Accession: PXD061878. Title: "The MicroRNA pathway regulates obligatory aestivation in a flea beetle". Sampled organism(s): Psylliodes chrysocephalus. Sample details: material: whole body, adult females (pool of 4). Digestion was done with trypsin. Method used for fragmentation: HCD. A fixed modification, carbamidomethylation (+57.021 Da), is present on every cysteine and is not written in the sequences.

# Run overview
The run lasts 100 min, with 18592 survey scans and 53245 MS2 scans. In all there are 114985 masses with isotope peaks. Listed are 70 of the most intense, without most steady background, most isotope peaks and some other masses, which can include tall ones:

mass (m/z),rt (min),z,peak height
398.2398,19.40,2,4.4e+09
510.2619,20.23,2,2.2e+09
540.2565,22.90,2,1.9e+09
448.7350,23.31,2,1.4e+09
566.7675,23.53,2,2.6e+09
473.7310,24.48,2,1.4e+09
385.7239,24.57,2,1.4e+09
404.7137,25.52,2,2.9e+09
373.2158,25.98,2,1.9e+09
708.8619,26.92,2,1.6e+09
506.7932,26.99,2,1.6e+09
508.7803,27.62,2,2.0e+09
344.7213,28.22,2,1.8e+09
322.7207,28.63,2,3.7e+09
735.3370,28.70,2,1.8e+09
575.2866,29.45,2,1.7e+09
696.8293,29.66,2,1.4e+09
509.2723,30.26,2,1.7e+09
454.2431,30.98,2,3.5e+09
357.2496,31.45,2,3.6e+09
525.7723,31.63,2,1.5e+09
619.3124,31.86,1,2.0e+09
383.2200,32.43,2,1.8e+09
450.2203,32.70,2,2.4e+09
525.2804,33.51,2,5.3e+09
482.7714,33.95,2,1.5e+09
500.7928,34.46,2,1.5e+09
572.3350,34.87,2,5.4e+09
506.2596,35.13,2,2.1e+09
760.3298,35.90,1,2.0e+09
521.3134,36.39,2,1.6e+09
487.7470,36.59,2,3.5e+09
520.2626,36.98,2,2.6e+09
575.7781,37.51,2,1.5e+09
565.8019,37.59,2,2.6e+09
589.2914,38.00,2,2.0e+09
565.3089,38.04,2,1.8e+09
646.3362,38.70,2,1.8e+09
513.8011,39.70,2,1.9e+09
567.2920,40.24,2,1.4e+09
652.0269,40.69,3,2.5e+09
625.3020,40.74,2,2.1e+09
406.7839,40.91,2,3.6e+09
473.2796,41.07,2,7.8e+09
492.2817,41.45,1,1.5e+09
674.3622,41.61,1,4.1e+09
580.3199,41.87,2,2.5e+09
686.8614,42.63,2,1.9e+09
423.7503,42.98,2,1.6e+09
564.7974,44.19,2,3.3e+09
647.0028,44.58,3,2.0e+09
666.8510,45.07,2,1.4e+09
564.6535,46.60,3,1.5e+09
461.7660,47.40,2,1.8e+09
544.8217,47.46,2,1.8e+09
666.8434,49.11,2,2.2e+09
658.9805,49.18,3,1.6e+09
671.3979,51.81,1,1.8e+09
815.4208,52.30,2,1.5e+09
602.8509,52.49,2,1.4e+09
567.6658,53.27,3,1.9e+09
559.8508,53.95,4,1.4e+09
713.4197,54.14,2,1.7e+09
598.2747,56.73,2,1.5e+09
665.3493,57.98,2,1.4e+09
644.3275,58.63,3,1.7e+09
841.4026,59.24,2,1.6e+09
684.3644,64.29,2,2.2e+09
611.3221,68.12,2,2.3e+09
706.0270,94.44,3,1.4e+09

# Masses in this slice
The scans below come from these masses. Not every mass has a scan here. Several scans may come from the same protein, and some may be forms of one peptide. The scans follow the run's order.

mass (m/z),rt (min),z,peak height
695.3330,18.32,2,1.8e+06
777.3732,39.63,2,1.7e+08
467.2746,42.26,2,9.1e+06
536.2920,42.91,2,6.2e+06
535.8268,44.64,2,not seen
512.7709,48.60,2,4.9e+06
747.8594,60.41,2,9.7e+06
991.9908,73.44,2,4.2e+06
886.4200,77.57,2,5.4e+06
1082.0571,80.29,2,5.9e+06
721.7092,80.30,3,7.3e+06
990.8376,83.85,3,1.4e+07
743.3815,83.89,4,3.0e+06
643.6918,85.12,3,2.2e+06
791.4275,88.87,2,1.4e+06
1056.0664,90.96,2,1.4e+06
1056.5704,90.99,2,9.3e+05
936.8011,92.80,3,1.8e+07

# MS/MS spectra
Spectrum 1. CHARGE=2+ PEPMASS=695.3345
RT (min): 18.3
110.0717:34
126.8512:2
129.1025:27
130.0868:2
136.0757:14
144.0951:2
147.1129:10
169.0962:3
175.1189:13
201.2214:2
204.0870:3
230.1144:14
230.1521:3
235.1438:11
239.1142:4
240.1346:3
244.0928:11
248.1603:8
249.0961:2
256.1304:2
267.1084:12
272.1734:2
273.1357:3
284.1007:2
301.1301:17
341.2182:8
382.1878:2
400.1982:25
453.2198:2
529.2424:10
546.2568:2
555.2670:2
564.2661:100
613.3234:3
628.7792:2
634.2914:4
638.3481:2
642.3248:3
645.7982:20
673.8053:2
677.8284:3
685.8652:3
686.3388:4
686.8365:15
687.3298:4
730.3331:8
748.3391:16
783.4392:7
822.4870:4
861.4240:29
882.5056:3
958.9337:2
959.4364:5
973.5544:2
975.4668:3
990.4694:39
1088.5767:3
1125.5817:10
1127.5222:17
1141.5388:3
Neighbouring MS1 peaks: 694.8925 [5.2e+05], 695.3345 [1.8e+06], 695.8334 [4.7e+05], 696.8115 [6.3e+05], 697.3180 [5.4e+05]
Fragment annotation:
| m/z | ion |
|---|---|
| 175.1189 | y1 |
| 634.2914 | y5 |
| 748.3391 | y6 |
| 861.4240 | y7 |
| 990.4694 | y8 |
| 1127.5222 | y9 |
| 564.2661 | y9^2+ |
| 645.7982 | y10^2+ |
| 400.1982 | b3 |
| 529.2424 | b4 |
| 642.3248 | b5 |
| 730.3331 | y6-H2O |
| 555.2670 | y9-H2O^2+ |
| 382.1878 | b3-H2O |
| 235.1438 | a2 |
| 239.1142 | int. HE-CO |
| 249.0961 | int. HE-H2O |
| 267.1084 | int. HE |
| 273.1357 | int. YH-CO |
| 301.1301 | int. YH |
| 110.0717 | imm. H |
| 136.0757 | imm. Y |
Suggested sequence: VYHELNCEVAR, probability 98%

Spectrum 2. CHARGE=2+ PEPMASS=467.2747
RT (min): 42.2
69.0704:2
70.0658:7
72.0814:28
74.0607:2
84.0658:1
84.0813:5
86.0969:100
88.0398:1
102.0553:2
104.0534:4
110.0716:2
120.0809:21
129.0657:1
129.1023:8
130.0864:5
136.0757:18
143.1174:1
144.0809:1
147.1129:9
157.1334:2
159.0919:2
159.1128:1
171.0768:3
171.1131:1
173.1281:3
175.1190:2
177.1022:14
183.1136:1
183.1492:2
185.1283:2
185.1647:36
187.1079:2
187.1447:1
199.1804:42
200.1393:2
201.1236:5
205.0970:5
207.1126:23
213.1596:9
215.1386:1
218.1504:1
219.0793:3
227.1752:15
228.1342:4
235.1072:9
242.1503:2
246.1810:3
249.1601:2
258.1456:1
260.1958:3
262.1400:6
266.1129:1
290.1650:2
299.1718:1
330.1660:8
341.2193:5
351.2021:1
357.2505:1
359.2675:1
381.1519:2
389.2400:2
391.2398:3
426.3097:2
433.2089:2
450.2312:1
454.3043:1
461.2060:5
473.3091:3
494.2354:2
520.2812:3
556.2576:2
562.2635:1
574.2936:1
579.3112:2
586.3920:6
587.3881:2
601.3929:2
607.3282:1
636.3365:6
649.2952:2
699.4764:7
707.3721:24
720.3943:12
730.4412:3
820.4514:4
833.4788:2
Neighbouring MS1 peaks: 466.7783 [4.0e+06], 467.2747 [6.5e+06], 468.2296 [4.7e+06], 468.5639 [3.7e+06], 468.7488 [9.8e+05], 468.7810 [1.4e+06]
Fragment annotation:
| m/z | ion |
|---|---|
| 147.1129 | y1 |
| 262.1400 | y2 |
| 579.3112 | y5 |
| 636.3365 | y6 |
| 707.3721 | y7 |
| 820.4514 | y8 |
| 227.1752 | b2 |
| 129.1023 | y1-H2O |
| 130.0864 | y1-NH3 |
| 199.1804 | a2 |
| 129.0657 | int. AG |
| 143.1174 | int. GL-CO |
| 157.1334 | int. LA-CO |
| 171.1131 | int. GL |
| 177.1022 | int. GF-CO |
| 185.1283 | int. LA |
| 205.0970 | int. GF |
| 228.1342 | int. GLG |
| 242.1503 | int. LAG |
| 299.1718 | int. AGLG |
| 433.2089 | int. LGFD |
| 84.0813 | imm. K-NH3 |
| 86.0969 | imm. L/I |
| 88.0398 | imm. D |
| 120.0809 | imm. F |
Suggested sequence: ILAGLGFDK, probability 90%
Another precursor seems to contribute: AYILNIVK (2+), giving b2 235.1072, y2 246.1810, y3 359.2675, y4 473.3091, y5 586.3920, y6 699.4764

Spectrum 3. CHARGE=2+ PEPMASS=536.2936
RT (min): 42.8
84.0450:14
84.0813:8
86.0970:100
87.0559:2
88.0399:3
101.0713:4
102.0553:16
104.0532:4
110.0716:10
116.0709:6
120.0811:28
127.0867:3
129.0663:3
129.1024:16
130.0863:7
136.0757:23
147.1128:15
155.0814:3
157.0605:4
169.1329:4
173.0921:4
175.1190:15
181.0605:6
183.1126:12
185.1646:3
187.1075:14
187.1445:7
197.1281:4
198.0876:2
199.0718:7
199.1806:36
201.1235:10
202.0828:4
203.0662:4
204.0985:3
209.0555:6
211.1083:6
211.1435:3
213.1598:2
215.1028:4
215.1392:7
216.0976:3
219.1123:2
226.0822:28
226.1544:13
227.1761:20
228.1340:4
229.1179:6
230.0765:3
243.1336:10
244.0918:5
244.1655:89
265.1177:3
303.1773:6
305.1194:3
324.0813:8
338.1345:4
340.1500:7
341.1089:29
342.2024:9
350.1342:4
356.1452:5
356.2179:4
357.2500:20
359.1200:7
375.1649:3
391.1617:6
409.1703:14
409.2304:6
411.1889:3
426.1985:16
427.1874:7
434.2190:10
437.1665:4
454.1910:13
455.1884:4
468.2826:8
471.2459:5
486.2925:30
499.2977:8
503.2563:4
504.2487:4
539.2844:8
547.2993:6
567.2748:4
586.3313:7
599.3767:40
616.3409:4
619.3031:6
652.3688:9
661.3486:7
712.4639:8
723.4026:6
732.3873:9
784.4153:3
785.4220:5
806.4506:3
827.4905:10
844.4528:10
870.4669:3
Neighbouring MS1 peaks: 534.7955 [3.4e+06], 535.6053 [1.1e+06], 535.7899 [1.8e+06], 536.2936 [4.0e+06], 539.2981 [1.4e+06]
Fragment annotation:
| m/z | ion |
|---|---|
| 147.1128 | y1 |
| 244.1655 | y2 |
| 357.2500 | y3 |
| 486.2925 | y4 |
| 599.3767 | y5 |
| 712.4639 | y6 |
| 827.4905 | y7 |
| 244.0918 | b2 |
| 359.1200 | b3 |
| 129.1024 | y1-H2O |
| 130.0863 | y1-NH3 |
| 226.1544 | y2-H2O |
| 468.2826 | y4-H2O |
| 226.0822 | b2-H2O |
| 341.1089 | b3-H2O |
| 454.1910 | b4-H2O |
| 567.2748 | b5-H2O |
| 102.0553 | a1 |
| 216.0976 | a2 |
| 199.1806 | int. LI-CO |
| 201.1235 | int. DL-CO |
| 202.0828 | int. ND-CO |
| 211.1435 | int. LP |
| 215.1392 | int. IE-CO |
| 227.1761 | int. LI |
| 229.1179 | int. DL |
| 230.0765 | int. ND |
| 243.1336 | int. IE |
| 342.2024 | int. DLI |
| 356.2179 | int. LIE |
| 471.2459 | int. DLIE |
| 84.0450 | imm. E-H2O |
| 84.0813 | imm. K-NH3 |
| 86.0970 | imm. L/I |
| 87.0559 | imm. N |
| 88.0399 | imm. D |
Suggested sequence: ENDLIELPK as its M+1 isotope, probability 99%

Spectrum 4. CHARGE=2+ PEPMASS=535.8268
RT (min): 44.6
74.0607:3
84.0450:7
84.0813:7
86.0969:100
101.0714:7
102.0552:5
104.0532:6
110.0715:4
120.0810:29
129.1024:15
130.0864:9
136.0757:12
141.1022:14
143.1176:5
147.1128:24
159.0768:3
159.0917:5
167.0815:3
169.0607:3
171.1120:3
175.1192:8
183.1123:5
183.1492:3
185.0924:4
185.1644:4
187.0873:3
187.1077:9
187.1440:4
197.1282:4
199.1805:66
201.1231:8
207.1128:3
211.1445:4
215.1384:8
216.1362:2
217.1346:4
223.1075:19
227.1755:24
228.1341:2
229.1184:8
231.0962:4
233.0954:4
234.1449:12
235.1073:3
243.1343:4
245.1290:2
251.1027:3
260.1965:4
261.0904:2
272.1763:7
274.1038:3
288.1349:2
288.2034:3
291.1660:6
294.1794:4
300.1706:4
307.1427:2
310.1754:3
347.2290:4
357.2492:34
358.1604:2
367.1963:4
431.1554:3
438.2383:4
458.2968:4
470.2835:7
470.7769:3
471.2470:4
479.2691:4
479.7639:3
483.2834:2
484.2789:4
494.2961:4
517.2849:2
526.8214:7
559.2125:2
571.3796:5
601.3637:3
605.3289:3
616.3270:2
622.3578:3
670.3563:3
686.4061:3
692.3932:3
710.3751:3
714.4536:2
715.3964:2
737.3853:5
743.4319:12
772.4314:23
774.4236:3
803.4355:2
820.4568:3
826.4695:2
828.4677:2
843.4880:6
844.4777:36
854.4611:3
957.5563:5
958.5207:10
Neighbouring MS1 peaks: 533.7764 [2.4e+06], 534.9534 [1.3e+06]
Fragment annotation:
| m/z | ion |
|---|---|
| 147.1128 | y1 |
| 260.1965 | y2 |
| 357.2492 | y3 |
| 458.2968 | y4 |
| 571.3796 | y5 |
| 686.4061 | y6 |
| 743.4319 | y7 |
| 844.4777 | y8 |
| 957.5563 | y9 |
| 227.1755 | b2 |
| 129.1024 | y1-H2O |
| 130.0864 | y1-NH3 |
| 826.4695 | y8-H2O |
| 470.2835 | y9-H2O^2+ |
| 199.1805 | a2 |
| 526.8214 | prec-H2O^2+ |
| 159.0768 | int. TG |
| 183.1492 | int. PL-CO |
| 187.1440 | int. LT-CO |
| 197.1282 | int. LT-H2O |
| 201.1231 | int. DL-CO |
| 211.1445 | int. PL |
| 215.1384 | int. LT |
| 229.1184 | int. DL |
| 274.1038 | int. TGD |
| 74.0607 | imm. T |
| 84.0813 | imm. K-NH3 |
| 86.0969 | imm. L/I |
Suggested sequence: LLTGDLTPLK, probability 99%

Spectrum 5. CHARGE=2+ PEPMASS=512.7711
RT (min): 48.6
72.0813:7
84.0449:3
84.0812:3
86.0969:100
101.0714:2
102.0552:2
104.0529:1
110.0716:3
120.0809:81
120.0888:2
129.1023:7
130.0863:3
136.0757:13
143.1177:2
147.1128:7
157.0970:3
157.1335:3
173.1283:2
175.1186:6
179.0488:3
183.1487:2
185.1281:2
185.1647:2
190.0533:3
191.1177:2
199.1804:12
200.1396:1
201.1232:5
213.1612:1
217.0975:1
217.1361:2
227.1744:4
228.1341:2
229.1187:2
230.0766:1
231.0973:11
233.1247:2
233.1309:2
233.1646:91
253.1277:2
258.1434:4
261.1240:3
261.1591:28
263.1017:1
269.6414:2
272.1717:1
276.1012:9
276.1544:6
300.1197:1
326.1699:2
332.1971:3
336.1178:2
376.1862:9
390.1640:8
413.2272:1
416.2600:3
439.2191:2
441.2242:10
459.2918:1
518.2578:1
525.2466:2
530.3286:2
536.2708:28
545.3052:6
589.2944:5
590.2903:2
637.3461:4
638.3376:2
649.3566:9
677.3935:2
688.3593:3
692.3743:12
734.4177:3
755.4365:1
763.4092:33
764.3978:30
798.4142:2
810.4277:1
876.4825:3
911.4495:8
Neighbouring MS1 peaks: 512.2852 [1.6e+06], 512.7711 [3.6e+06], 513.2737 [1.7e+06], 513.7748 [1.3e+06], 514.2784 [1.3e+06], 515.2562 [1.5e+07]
Fragment annotation:
| m/z | ion |
|---|---|
| 147.1128 | y1 |
| 276.1544 | y2 |
| 439.2191 | y3 |
| 536.2708 | y4 |
| 649.3566 | y5 |
| 911.4495 | y7 |
| 261.1591 | b2 |
| 376.1862 | b3 |
| 129.1023 | y1-H2O |
| 130.0863 | y1-NH3 |
| 258.1434 | y2-H2O |
| 518.2578 | y4-H2O |
| 233.1646 | a2 |
| 201.1232 | int. DL-CO |
| 229.1187 | int. DL |
| 261.1240 | int. PY |
| 263.1017 | int. FD |
| 326.1699 | int. DLP |
| 390.1640 | int. PYE |
| 84.0449 | imm. E-H2O |
| 84.0812 | imm. K-NH3 |
| 86.0969 | imm. L/I |
| 102.0552 | imm. E |
| 120.0809 | imm. F |
| 136.0757 | imm. Y |
Suggested sequence: LFDLPYEK, probability 99%

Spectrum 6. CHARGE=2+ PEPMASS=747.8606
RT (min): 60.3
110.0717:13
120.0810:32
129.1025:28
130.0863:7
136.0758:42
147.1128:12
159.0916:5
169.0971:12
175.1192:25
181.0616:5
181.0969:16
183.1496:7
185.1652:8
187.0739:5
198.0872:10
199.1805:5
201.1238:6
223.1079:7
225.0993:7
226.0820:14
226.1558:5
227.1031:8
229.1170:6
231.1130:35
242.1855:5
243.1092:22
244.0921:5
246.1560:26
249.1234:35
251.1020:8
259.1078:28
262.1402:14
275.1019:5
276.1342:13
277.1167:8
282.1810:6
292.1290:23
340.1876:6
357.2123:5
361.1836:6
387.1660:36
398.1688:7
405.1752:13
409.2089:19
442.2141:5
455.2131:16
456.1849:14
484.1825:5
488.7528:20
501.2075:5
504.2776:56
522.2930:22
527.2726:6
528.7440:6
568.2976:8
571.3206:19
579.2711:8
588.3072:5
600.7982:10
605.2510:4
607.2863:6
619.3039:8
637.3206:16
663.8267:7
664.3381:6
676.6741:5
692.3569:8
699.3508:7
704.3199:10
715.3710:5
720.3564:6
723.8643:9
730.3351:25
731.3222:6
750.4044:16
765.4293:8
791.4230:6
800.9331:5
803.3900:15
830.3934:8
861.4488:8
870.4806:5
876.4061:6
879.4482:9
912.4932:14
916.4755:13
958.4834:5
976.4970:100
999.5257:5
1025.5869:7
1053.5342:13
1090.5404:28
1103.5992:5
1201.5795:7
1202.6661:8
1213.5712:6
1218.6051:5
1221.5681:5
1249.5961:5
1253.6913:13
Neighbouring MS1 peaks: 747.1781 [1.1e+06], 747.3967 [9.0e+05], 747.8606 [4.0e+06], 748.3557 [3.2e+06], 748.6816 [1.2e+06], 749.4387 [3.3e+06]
Fragment annotation:
| m/z | ion |
|---|---|
| 147.1128 | y1 |
| 262.1402 | y2 |
| 409.2089 | y3 |
| 522.2930 | y4 |
| 637.3206 | y5 |
| 750.4044 | y6 |
| 879.4482 | y7 |
| 976.4970 | y8 |
| 488.7528 | y8^2+ |
| 1090.5404 | y9 |
| 1218.6051 | y10 |
| 277.1167 | b2 |
| 405.1752 | b3 |
| 129.1025 | y1-H2O |
| 130.0863 | y1-NH3 |
| 504.2776 | y4-H2O |
| 619.3039 | y5-H2O |
| 958.4834 | y8-H2O |
| 1201.5795 | y10-NH3 |
| 600.7982 | y10-H2O^2+ |
| 259.1078 | b2-H2O |
| 387.1660 | b3-H2O |
| 501.2075 | b4-H2O |
| 249.1234 | a2 |
| 201.1238 | int. LD-CO |
| 227.1031 | int. PE |
| 229.1170 | int. LD |
| 243.1092 | int. QN |
| 276.1342 | int. FQ |
| 340.1876 | int. PEL |
| 455.2131 | int. PELD |
| 568.2976 | int. PELDL |
| 715.3710 | int. PELDLF |
| 120.0810 | imm. F |
Suggested sequence: EFQNPELDLFDK, probability 99%

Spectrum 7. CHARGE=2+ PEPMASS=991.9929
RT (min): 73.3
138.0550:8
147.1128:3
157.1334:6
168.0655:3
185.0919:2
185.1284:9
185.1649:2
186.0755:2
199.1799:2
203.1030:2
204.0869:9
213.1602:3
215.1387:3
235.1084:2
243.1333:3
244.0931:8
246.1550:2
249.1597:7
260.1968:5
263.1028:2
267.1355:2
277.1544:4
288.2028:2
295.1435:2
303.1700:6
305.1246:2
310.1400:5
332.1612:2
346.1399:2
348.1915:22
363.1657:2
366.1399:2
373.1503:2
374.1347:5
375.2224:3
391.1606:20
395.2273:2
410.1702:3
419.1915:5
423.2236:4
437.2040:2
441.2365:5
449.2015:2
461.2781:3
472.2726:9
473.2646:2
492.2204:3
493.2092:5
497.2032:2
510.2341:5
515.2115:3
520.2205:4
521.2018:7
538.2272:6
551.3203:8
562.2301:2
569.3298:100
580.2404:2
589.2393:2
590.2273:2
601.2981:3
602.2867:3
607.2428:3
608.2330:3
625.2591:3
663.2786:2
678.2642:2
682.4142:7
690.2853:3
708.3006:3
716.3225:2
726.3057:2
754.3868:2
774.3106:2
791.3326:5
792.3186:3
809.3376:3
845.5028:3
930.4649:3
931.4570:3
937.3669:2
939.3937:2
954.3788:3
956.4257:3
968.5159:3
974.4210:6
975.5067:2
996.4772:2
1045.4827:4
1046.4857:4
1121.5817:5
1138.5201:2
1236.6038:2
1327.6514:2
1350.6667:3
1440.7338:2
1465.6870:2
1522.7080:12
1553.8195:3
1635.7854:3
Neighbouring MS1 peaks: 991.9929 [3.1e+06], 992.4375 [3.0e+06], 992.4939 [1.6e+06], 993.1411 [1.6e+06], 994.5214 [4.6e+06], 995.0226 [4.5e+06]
Fragment annotation:
| m/z | ion |
|---|---|
| 147.1128 | y1 |
| 260.1968 | y2 |
| 375.2224 | y3 |
| 472.2726 | y4 |
| 569.3298 | y5 |
| 682.4142 | y6 |
| 1121.5817 | y9 |
| 1236.6038 | y10 |
| 1350.6667 | y11 |
| 1465.6870 | y12 |
| 1522.7080 | y13 |
| 1635.7854 | y14 |
| 185.1284 | b2 |
| 348.1915 | b3 |
| 461.2781 | b4 |
| 1138.5201 | b10 |
| 551.3203 | y5-H2O |
| 157.1334 | a2 |
| 235.1084 | int. DF-CO |
| 249.1597 | int. LY-CO |
| 263.1028 | int. DF |
| 277.1544 | int. LY |
| 310.1400 | int. PPD |
| 423.2236 | int. LPPD |
| 449.2015 | int. YLGD |
Suggested sequence: ALYLGDNDFEYLPPDIK, probability 99%

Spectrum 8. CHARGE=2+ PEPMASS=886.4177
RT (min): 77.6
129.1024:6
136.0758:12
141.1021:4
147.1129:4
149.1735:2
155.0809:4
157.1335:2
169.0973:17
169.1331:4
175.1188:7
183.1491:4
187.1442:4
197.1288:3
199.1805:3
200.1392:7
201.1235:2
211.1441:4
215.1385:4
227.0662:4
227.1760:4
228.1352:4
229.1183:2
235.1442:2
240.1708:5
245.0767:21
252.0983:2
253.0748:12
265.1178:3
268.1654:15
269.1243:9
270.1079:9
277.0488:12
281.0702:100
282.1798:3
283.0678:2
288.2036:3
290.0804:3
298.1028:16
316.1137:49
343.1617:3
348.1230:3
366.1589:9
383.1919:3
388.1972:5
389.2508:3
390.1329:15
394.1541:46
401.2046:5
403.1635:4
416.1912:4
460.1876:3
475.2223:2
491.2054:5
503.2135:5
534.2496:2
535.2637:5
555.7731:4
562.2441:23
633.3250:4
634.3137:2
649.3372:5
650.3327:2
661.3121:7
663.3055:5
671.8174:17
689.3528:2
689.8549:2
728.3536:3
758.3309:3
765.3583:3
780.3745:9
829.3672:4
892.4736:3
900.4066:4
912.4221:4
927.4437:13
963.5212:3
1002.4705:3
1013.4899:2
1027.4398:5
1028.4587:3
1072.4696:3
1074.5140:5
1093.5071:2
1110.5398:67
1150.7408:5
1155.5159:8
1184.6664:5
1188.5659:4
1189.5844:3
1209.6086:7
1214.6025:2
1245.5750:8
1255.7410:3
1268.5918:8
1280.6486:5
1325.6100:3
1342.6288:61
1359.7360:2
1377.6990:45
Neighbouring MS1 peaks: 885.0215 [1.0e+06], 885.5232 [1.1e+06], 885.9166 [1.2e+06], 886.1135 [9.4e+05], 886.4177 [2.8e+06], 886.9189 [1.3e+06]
Fragment annotation:
| m/z | ion |
|---|---|
| 175.1188 | y1 |
| 288.2036 | y2 |
| 389.2508 | y3 |
| 649.3372 | y5 |
| 780.3745 | y6 |
| 927.4437 | y7 |
| 1074.5140 | y8 |
| 1245.5750 | y10 |
| 1342.6288 | y11 |
| 671.8174 | y11^2+ |
| 728.3536 | y12^2+ |
| 245.0767 | b2 |
| 316.1137 | b3 |
| 1325.6100 | y11-NH3 |
| 663.3055 | y11-NH3^2+ |
| 227.0662 | b2-H2O |
| 298.1028 | b3-H2O |
| 268.1654 | int. LPG |
| 269.1243 | int. PGN |
| 282.1798 | int. ALP |
| 416.1912 | int. PGNF |
| 475.2223 | int. METL |
Suggested sequence: EDALPGNFFMMETLR as its M+1 isotope, probability 99%

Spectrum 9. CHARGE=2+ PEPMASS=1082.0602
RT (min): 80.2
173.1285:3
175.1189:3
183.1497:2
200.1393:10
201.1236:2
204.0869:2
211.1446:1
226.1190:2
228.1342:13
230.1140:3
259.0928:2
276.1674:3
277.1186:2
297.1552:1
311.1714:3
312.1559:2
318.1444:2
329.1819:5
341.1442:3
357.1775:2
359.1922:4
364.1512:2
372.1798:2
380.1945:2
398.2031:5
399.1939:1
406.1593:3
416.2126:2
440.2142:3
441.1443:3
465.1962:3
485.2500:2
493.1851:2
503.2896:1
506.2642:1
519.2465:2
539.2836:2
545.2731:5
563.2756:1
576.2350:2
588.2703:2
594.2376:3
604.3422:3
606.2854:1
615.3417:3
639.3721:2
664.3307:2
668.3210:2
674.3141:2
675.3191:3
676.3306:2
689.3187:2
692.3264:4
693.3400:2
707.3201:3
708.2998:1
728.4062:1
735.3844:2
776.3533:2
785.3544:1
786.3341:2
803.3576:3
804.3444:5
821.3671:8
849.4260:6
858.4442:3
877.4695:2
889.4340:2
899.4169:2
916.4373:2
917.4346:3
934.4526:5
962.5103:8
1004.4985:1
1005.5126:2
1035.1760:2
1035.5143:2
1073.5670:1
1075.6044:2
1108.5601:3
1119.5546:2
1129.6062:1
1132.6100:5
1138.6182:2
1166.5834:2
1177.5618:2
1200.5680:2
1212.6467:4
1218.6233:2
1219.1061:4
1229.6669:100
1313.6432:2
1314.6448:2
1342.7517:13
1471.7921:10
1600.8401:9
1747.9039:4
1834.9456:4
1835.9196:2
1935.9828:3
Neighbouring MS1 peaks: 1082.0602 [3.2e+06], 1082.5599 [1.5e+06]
Fragment annotation:
| m/z | ion |
|---|---|
| 175.1189 | y1 |
| 276.1674 | y2 |
| 503.2896 | y4 |
| 604.3422 | y5 |
| 735.3844 | y6 |
| 849.4260 | y7 |
| 962.5103 | y8 |
| 1132.6100 | y10 |
| 1229.6669 | y11 |
| 615.3417 | y11^2+ |
| 1342.7517 | y12 |
| 1471.7921 | y13 |
| 1600.8401 | y14 |
| 1747.9039 | y15 |
| 1834.9456 | y16 |
| 1935.9828 | y17 |
| 228.1342 | b2 |
| 329.1819 | b3 |
| 416.2126 | b4 |
| 692.3264 | b6 |
| 821.3671 | b7 |
| 934.4526 | b8 |
| 1212.6467 | y11-NH3 |
| 311.1714 | b3-H2O |
| 312.1559 | b3-NH3 |
| 398.2031 | b4-H2O |
| 545.2731 | b5-H2O |
| 674.3141 | b6-H2O |
| 803.3576 | b7-H2O |
| 804.3444 | b7-NH3 |
| 916.4373 | b8-H2O |
| 200.1393 | a2 |
| 664.3307 | a6 |
| 183.1497 | int. LP-CO |
| 211.1446 | int. LP |
| 259.0928 | int. EE |
| 277.1186 | int. FE |
| 364.1512 | int. SFE |
| 406.1593 | int. FEE |
| 465.1962 | int. TSFE |
| 519.2465 | int. FEEL |
Suggested sequence: NITSFEELPGLLNMTNITR, probability 99%

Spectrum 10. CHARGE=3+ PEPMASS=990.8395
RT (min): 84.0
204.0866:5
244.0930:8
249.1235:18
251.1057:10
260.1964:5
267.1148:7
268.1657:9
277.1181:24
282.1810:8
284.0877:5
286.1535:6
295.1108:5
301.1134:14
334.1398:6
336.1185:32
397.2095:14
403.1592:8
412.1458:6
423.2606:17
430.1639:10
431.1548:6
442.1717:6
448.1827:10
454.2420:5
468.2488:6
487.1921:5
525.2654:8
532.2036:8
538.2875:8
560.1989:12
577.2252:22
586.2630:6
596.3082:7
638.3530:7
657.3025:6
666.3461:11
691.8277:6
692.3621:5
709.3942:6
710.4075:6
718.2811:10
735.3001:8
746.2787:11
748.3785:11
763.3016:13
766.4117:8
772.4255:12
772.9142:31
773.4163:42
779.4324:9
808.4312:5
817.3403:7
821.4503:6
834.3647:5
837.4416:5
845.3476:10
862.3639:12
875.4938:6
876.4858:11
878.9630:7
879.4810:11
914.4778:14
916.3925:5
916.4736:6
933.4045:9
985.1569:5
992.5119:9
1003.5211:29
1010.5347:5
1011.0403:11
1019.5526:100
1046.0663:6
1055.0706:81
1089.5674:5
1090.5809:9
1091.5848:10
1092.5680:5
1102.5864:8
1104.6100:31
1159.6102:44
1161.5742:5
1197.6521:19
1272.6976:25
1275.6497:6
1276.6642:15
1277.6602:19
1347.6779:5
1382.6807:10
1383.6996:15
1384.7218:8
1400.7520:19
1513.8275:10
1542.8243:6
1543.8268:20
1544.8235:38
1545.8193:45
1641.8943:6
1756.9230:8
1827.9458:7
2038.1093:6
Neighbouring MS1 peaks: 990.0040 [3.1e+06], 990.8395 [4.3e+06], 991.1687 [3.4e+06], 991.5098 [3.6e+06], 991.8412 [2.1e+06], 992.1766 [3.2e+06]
Fragment annotation:
| m/z | ion |
|---|---|
| 260.1964 | y2 |
| 423.2606 | y3 |
| 538.2875 | y4 |
| 666.3461 | y5 |
| 779.4324 | y6 |
| 1003.5211 | y8 |
| 1102.5864 | y9 |
| 1159.6102 | y10 |
| 1272.6976 | y11 |
| 1400.7520 | y12 |
| 1513.8275 | y13 |
| 1641.8943 | y14 |
| 821.4503 | y14^2+ |
| 1756.9230 | y15 |
| 878.9630 | y15^2+ |
| 1827.9458 | y16 |
| 914.4778 | y16^2+ |
| 2038.1093 | y18 |
| 1019.5526 | y18^2+ |
| 1055.0706 | y19^2+ |
| 1104.6100 | y20^2+ |
| 1197.6521 | y21^2+ |
| 277.1181 | b2 |
| 334.1398 | b3 |
| 448.1827 | b4 |
| 577.2252 | b5 |
| 763.3016 | b6 |
| 862.3639 | b7 |
| 933.4045 | b8 |
| 692.3621 | y12-NH3^2+ |
| 1011.0403 | y18-NH3^2+ |
| 1046.0663 | y19-H2O^2+ |
| 431.1548 | b4-NH3 |
| 560.1989 | b5-NH3 |
| 746.2787 | b6-NH3 |
| 845.3476 | b7-NH3 |
| 916.3925 | b8-NH3 |
| 249.1235 | a2 |
| 985.1569 | prec-NH3^3+ |
| 244.0930 | int. NE |
| 268.1657 | int. VAP |
| 282.1810 | int. API |
| 286.1535 | int. WV |
| 301.1134 | int. EGN |
| 397.2095 | int. PIAD |
| 454.2420 | int. WVAP |
| 487.1921 | int. GNEW |
| 525.2654 | int. PIADQ |
| 638.3530 | int. PIADQL |
Suggested sequence: FEGNEWVAPIADQLQLGVSHLQDYLK, probability 99%

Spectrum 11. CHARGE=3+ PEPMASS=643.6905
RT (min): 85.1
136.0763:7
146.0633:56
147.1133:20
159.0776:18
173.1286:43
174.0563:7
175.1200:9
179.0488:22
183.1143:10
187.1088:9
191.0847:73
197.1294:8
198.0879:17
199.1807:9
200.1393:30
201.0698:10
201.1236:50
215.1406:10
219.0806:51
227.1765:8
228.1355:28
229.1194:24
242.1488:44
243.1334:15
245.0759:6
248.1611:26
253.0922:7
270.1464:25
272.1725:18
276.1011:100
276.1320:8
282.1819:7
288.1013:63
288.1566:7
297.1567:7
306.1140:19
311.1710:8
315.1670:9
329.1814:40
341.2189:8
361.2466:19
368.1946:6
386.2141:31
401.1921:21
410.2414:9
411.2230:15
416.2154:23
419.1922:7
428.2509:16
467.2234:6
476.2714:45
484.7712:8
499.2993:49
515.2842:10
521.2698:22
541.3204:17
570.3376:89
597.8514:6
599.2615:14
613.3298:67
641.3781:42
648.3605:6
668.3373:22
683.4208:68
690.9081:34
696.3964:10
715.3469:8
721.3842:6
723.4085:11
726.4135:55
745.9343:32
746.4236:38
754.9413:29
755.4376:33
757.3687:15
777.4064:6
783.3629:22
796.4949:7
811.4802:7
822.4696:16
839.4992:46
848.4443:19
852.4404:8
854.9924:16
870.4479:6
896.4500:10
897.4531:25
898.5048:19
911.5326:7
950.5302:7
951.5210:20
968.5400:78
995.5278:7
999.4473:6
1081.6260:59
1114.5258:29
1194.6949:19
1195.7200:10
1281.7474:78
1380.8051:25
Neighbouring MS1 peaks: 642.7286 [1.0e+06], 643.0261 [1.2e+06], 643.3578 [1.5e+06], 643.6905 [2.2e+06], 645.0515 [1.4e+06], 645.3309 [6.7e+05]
Fragment annotation:
| m/z | ion |
|---|---|
| 147.1133 | y1 |
| 248.1611 | y2 |
| 361.2466 | y3 |
| 476.2714 | y4 |
| 613.3298 | y5 |
| 726.4135 | y6 |
| 839.4992 | y7 |
| 968.5400 | y8 |
| 484.7712 | y8^2+ |
| 1081.6260 | y9 |
| 541.3204 | y9^2+ |
| 1194.6949 | y10 |
| 597.8514 | y10^2+ |
| 1281.7474 | y11 |
| 641.3781 | y11^2+ |
| 1380.8051 | y12 |
| 690.9081 | y12^2+ |
| 754.9413 | y13^2+ |
| 811.4802 | y14^2+ |
| 854.9924 | y15^2+ |
| 898.5048 | y16^2+ |
| 219.0806 | b2 |
| 306.1140 | b3 |
| 419.1922 | b4 |
| 822.4696 | y7-NH3 |
| 950.5302 | y8-H2O |
| 951.5210 | y8-NH3 |
| 745.9343 | y13-H2O^2+ |
| 746.4236 | y13-NH3^2+ |
| 201.0698 | b2-H2O |
| 288.1013 | b3-H2O |
| 401.1921 | b4-H2O |
| 715.3469 | b7-H2O |
| 191.0847 | a2 |
| 173.1286 | int. SL-CO |
| 183.1143 | int. SL-H2O |
| 187.1088 | int. VS |
| 197.1294 | int. LT-H2O |
| 199.1807 | int. LL-CO |
| 200.1393 | int. QV-CO |
| 201.1236 | int. SL |
| 215.1406 | int. LT |
| 227.1765 | int. LL |
| 228.1355 | int. QV |
| 229.1194 | int. DL |
| 242.1488 | int. LQ |
| 243.1334 | int. LE |
| 253.0922 | int. HD |
| 270.1464 | int. SSL-H2O |
| 288.1566 | int. SSL |
| 297.1567 | int. QVS-H2O |
| 311.1710 | int. SLQ-H2O |
| 315.1670 | int. QVS |
| 329.1814 | int. SLQ |
| 341.2189 | int. LQV |
| 416.2154 | int. SSLQ |
| 428.2509 | int. SLQV |
| 467.2234 | int. HDLT |
| 755.4376 | y13^2+ isotope |
Suggested sequence: MSSLQVSLLEIIHDLTK as its M+2 isotope, probability 99%

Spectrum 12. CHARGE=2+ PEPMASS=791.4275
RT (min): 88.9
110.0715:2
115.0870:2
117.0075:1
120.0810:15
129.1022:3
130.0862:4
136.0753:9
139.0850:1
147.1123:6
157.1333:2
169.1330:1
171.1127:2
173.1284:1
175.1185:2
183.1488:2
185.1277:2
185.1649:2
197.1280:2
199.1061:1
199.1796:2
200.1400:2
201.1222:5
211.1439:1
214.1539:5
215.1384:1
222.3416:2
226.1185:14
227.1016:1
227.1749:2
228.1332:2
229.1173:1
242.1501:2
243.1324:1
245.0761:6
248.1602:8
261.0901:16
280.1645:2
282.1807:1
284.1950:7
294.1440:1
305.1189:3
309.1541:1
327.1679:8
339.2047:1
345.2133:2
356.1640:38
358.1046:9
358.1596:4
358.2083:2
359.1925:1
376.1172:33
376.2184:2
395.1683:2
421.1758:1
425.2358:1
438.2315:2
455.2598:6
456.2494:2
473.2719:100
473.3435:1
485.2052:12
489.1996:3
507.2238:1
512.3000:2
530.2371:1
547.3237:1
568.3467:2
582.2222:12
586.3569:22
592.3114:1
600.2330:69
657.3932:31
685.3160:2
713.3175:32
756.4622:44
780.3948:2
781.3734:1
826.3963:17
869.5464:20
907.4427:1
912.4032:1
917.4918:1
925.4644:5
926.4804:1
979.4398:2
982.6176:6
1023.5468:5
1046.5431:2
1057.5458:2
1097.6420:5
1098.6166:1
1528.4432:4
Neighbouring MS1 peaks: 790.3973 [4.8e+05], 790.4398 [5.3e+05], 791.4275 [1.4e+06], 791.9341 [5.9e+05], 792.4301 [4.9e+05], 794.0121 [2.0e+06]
Fragment annotation:
| m/z | ion |
|---|---|
| 147.1123 | y1 |
| 248.1602 | y2 |
| 376.2184 | y3 |
| 473.2719 | y4 |
| 586.3569 | y5 |
| 657.3932 | y6 |
| 756.4622 | y7 |
| 869.5464 | y8 |
| 982.6176 | y9 |
| 356.1640 | b3 |
| 485.2052 | b4 |
| 600.2330 | b5 |
| 713.3175 | b6 |
| 826.3963 | b7 |
| 925.4644 | b8 |
| 129.1022 | y1-H2O |
| 130.0862 | y1-NH3 |
| 358.2083 | y3-H2O |
| 359.1925 | y3-NH3 |
| 455.2598 | y4-H2O |
| 456.2494 | y4-NH3 |
| 568.3467 | y5-H2O |
| 582.2222 | b5-H2O |
| 197.1280 | a2 |
| 157.1333 | int. AL-CO |
| 171.1127 | int. VA |
| 183.1488 | int. LP-CO |
| 185.1277 | int. AL |
| 199.1796 | int. LI-CO |
| 201.1222 | int. DL-CO |
| 211.1439 | int. LP |
| 226.1185 | int. PQ |
| 227.1749 | int. LI |
| 229.1173 | int. DL |
| 245.0761 | int. ED |
| 261.0901 | int. ME |
| 282.1807 | int. ALP |
| 284.1950 | int. IVA |
| 309.1541 | int. PQT-H2O |
| 327.1679 | int. PQT |
| 339.2047 | int. LPQ |
| 358.1046 | int. MED-H2O |
| 358.1596 | int. EDL |
| 376.1172 | int. MED |
| 489.1996 | int. LMED |
Suggested sequence: (pyro)-QLMEDLIVALPQTK, probability 90%

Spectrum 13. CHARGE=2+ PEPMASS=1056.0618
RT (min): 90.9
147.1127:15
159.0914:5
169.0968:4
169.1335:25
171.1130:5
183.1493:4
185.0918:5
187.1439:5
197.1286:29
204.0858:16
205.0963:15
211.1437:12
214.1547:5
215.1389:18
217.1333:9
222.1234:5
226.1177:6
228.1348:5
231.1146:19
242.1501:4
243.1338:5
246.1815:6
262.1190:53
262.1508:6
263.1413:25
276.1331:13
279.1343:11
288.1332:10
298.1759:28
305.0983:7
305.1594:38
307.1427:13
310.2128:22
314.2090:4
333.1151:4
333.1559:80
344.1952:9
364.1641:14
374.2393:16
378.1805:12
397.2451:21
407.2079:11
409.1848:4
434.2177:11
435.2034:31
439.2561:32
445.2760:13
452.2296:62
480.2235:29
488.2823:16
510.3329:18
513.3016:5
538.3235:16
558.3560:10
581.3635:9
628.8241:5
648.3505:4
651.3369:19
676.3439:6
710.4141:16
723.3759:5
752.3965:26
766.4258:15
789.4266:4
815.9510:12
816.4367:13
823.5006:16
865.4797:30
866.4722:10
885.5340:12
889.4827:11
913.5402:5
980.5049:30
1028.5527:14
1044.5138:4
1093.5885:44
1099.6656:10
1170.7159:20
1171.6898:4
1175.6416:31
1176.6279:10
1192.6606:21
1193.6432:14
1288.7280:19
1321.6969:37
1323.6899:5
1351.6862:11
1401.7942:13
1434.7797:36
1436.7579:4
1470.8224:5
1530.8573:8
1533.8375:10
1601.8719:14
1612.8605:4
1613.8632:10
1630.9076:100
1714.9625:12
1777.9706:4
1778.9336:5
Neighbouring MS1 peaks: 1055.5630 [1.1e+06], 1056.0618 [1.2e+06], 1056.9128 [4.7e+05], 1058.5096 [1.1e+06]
Fragment annotation:
| m/z | ion |
|---|---|
| 147.1127 | y1 |
| 374.2393 | y3 |
| 488.2823 | y4 |
| 651.3369 | y5 |
| 752.3965 | y6 |
| 865.4797 | y7 |
| 980.5049 | y8 |
| 1093.5885 | y9 |
| 1192.6606 | y10 |
| 1321.6969 | y11 |
| 1434.7797 | y12 |
| 1533.8375 | y13 |
| 1630.9076 | y14 |
| 815.9510 | y14^2+ |
| 1777.9706 | y15 |
| 889.4827 | y15^2+ |
| 205.0963 | b2 |
| 262.1190 | b3 |
| 333.1559 | b4 |
| 480.2235 | b5 |
| 676.3439 | b7 |
| 789.4266 | b8 |
| 1175.6416 | y10-NH3 |
| 1613.8632 | y14-NH3 |
| 305.1594 | a4 |
| 452.2296 | a5 |
| 648.3505 | a7 |
| 169.1335 | int. PV-CO |
| 187.1439 | int. LT-CO |
| 197.1286 | int. PV |
| 215.1389 | int. LT |
| 228.1348 | int. NL |
| 243.1338 | int. LE |
| 276.1331 | int. FGA |
| 310.2128 | int. PVL |
| 344.1952 | int. FPV |
| 439.2561 | int. PVLE |
| 538.3235 | int. PVLEV |
Suggested sequence: GFGAFPVLEVLDLTYNNLK as its M+1 isotope, probability 99%

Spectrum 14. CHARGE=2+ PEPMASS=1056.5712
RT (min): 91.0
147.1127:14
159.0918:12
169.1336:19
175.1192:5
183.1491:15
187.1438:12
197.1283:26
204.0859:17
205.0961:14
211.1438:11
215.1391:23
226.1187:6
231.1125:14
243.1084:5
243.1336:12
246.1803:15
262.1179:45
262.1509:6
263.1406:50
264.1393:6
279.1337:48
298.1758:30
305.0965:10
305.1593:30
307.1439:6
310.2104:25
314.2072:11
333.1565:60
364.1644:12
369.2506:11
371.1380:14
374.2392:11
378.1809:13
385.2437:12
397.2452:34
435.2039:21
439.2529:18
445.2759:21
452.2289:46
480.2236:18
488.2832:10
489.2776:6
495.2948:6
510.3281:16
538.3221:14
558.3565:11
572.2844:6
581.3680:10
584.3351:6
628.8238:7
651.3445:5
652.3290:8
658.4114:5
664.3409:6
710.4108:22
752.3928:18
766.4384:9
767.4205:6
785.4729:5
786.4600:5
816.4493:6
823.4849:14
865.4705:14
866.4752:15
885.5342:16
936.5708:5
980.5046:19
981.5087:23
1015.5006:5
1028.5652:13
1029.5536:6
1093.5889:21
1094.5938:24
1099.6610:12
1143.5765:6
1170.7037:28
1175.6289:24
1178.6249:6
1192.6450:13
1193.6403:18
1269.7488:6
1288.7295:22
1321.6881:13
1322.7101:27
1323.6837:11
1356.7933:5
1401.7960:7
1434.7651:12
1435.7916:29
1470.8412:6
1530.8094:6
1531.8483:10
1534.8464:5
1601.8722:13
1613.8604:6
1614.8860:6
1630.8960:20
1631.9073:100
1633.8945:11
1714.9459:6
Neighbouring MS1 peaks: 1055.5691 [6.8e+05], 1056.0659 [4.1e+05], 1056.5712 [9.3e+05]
Fragment annotation:
| m/z | ion |
|---|---|
| 147.1127 | y1 |
| 374.2392 | y3 |
| 488.2832 | y4 |
| 651.3445 | y5 |
| 752.3928 | y6 |
| 865.4705 | y7 |
| 980.5046 | y8 |
| 1093.5889 | y9 |
| 1192.6450 | y10 |
| 1321.6881 | y11 |
| 1434.7651 | y12 |
| 767.4205 | y13^2+ |
| 1630.8960 | y14 |
| 205.0961 | b2 |
| 262.1179 | b3 |
| 333.1565 | b4 |
| 480.2236 | b5 |
| 1175.6289 | y10-NH3 |
| 1613.8604 | y14-NH3 |
| 305.1593 | a4 |
| 452.2289 | a5 |
| 310.2104 | int. PVL |
| 439.2529 | int. PVLE |
| 538.3221 | int. PVLEV |
| 866.4752 | y7 isotope |
| 981.5087 | y8 isotope |
| 1094.5938 | y9 isotope |
| 1193.6403 | y10 isotope |
| 1631.9073 | y14 isotope |
Suggested sequence: GFGAFPVLEVLDLTYNNLK as its M+2 isotope, probability 99%

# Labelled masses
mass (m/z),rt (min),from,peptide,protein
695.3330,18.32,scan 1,VYHELNCEVAR,Cytochrome P450 (A0A9P0CI13)
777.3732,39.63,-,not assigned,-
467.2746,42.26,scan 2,ILAGLGFDK,ATP-binding cassette sub-family F member 1 (A0A9P0D9H0)
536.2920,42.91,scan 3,ENDLIELPK as its M+1 isotope,Disease resistance R13L4/SHOC-2-like LRR domain-containing protein (A0A9P0CJR2)
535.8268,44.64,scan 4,LLTGDLTPLK,ATP-binding cassette sub-family F member 1 (A0A9P0D9H0)
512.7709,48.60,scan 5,LFDLPYEK,ATP-binding cassette sub-family F member 1 (A0A9P0D9H0)
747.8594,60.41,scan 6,EFQNPELDLFDK,Disease resistance R13L4/SHOC-2-like LRR domain-containing protein (A0A9P0CJR2)
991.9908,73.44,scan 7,ALYLGDNDFEYLPPDIK,Disease resistance R13L4/SHOC-2-like LRR domain-containing protein (A0A9P0CJR2)
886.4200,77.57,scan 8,EDALPGNFFMMETLR as its M+1 isotope,Disease resistance R13L4/SHOC-2-like LRR domain-containing protein (A0A9P0CJR2)
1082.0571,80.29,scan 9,NITSFEELPGLLNMTNITR,Disease resistance R13L4/SHOC-2-like LRR domain-containing protein (A0A9P0CJR2)
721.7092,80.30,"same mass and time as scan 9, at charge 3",NITSFEELPGLLNMTNITR,Disease resistance R13L4/SHOC-2-like LRR domain-containing protein (A0A9P0CJR2)
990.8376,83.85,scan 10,FEGNEWVAPIADQLQLGVSHLQDYLK,Disease resistance R13L4/SHOC-2-like LRR domain-containing protein (A0A9P0CJR2)
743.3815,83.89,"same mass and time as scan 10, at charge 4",FEGNEWVAPIADQLQLGVSHLQDYLK,Disease resistance R13L4/SHOC-2-like LRR domain-containing protein (A0A9P0CJR2)
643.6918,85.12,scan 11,MSSLQVSLLEIIHDLTK as its M+2 isotope,Cytochrome P450 (A0A9P0CI13)
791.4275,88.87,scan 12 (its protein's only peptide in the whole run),(pyro)-QLMEDLIVALPQTK,Luciferin 4-monooxygenase (A0A9P0GC16) (rests on one peptide)
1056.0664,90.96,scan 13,GFGAFPVLEVLDLTYNNLK as its M+1 isotope,Disease resistance R13L4/SHOC-2-like LRR domain-containing protein (A0A9P0CJR2)
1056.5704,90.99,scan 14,GFGAFPVLEVLDLTYNNLK as its M+2 isotope,Disease resistance R13L4/SHOC-2-like LRR domain-containing protein (A0A9P0CJR2)
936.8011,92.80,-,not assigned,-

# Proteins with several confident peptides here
- Scans 1 and 11: 2 peptides of Cytochrome P450 (PSYICH_LOCUS4892, A0A9P0CI13). These scans cover residues 83-93 and 251-267 of its 559 residues.
- Scans 2, 4 and 5: 3 peptides of ATP-binding cassette sub-family F member 1 (PSYICH_LOCUS14419, A0A9P0D9H0). These scans cover residues 473-481, 710-719 and 754-761 of its 891 residues.
- Scans 3, 6, 7, 8, 9, 10, 13 and 14: 7 peptides of Disease resistance R13L4/SHOC-2-like LRR domain-containing protein (PSYICH_LOCUS2098, A0A9P0CJR2). These scans cover residues 13-43, 103-153, 165-173 and 212-237 of its 270 residues.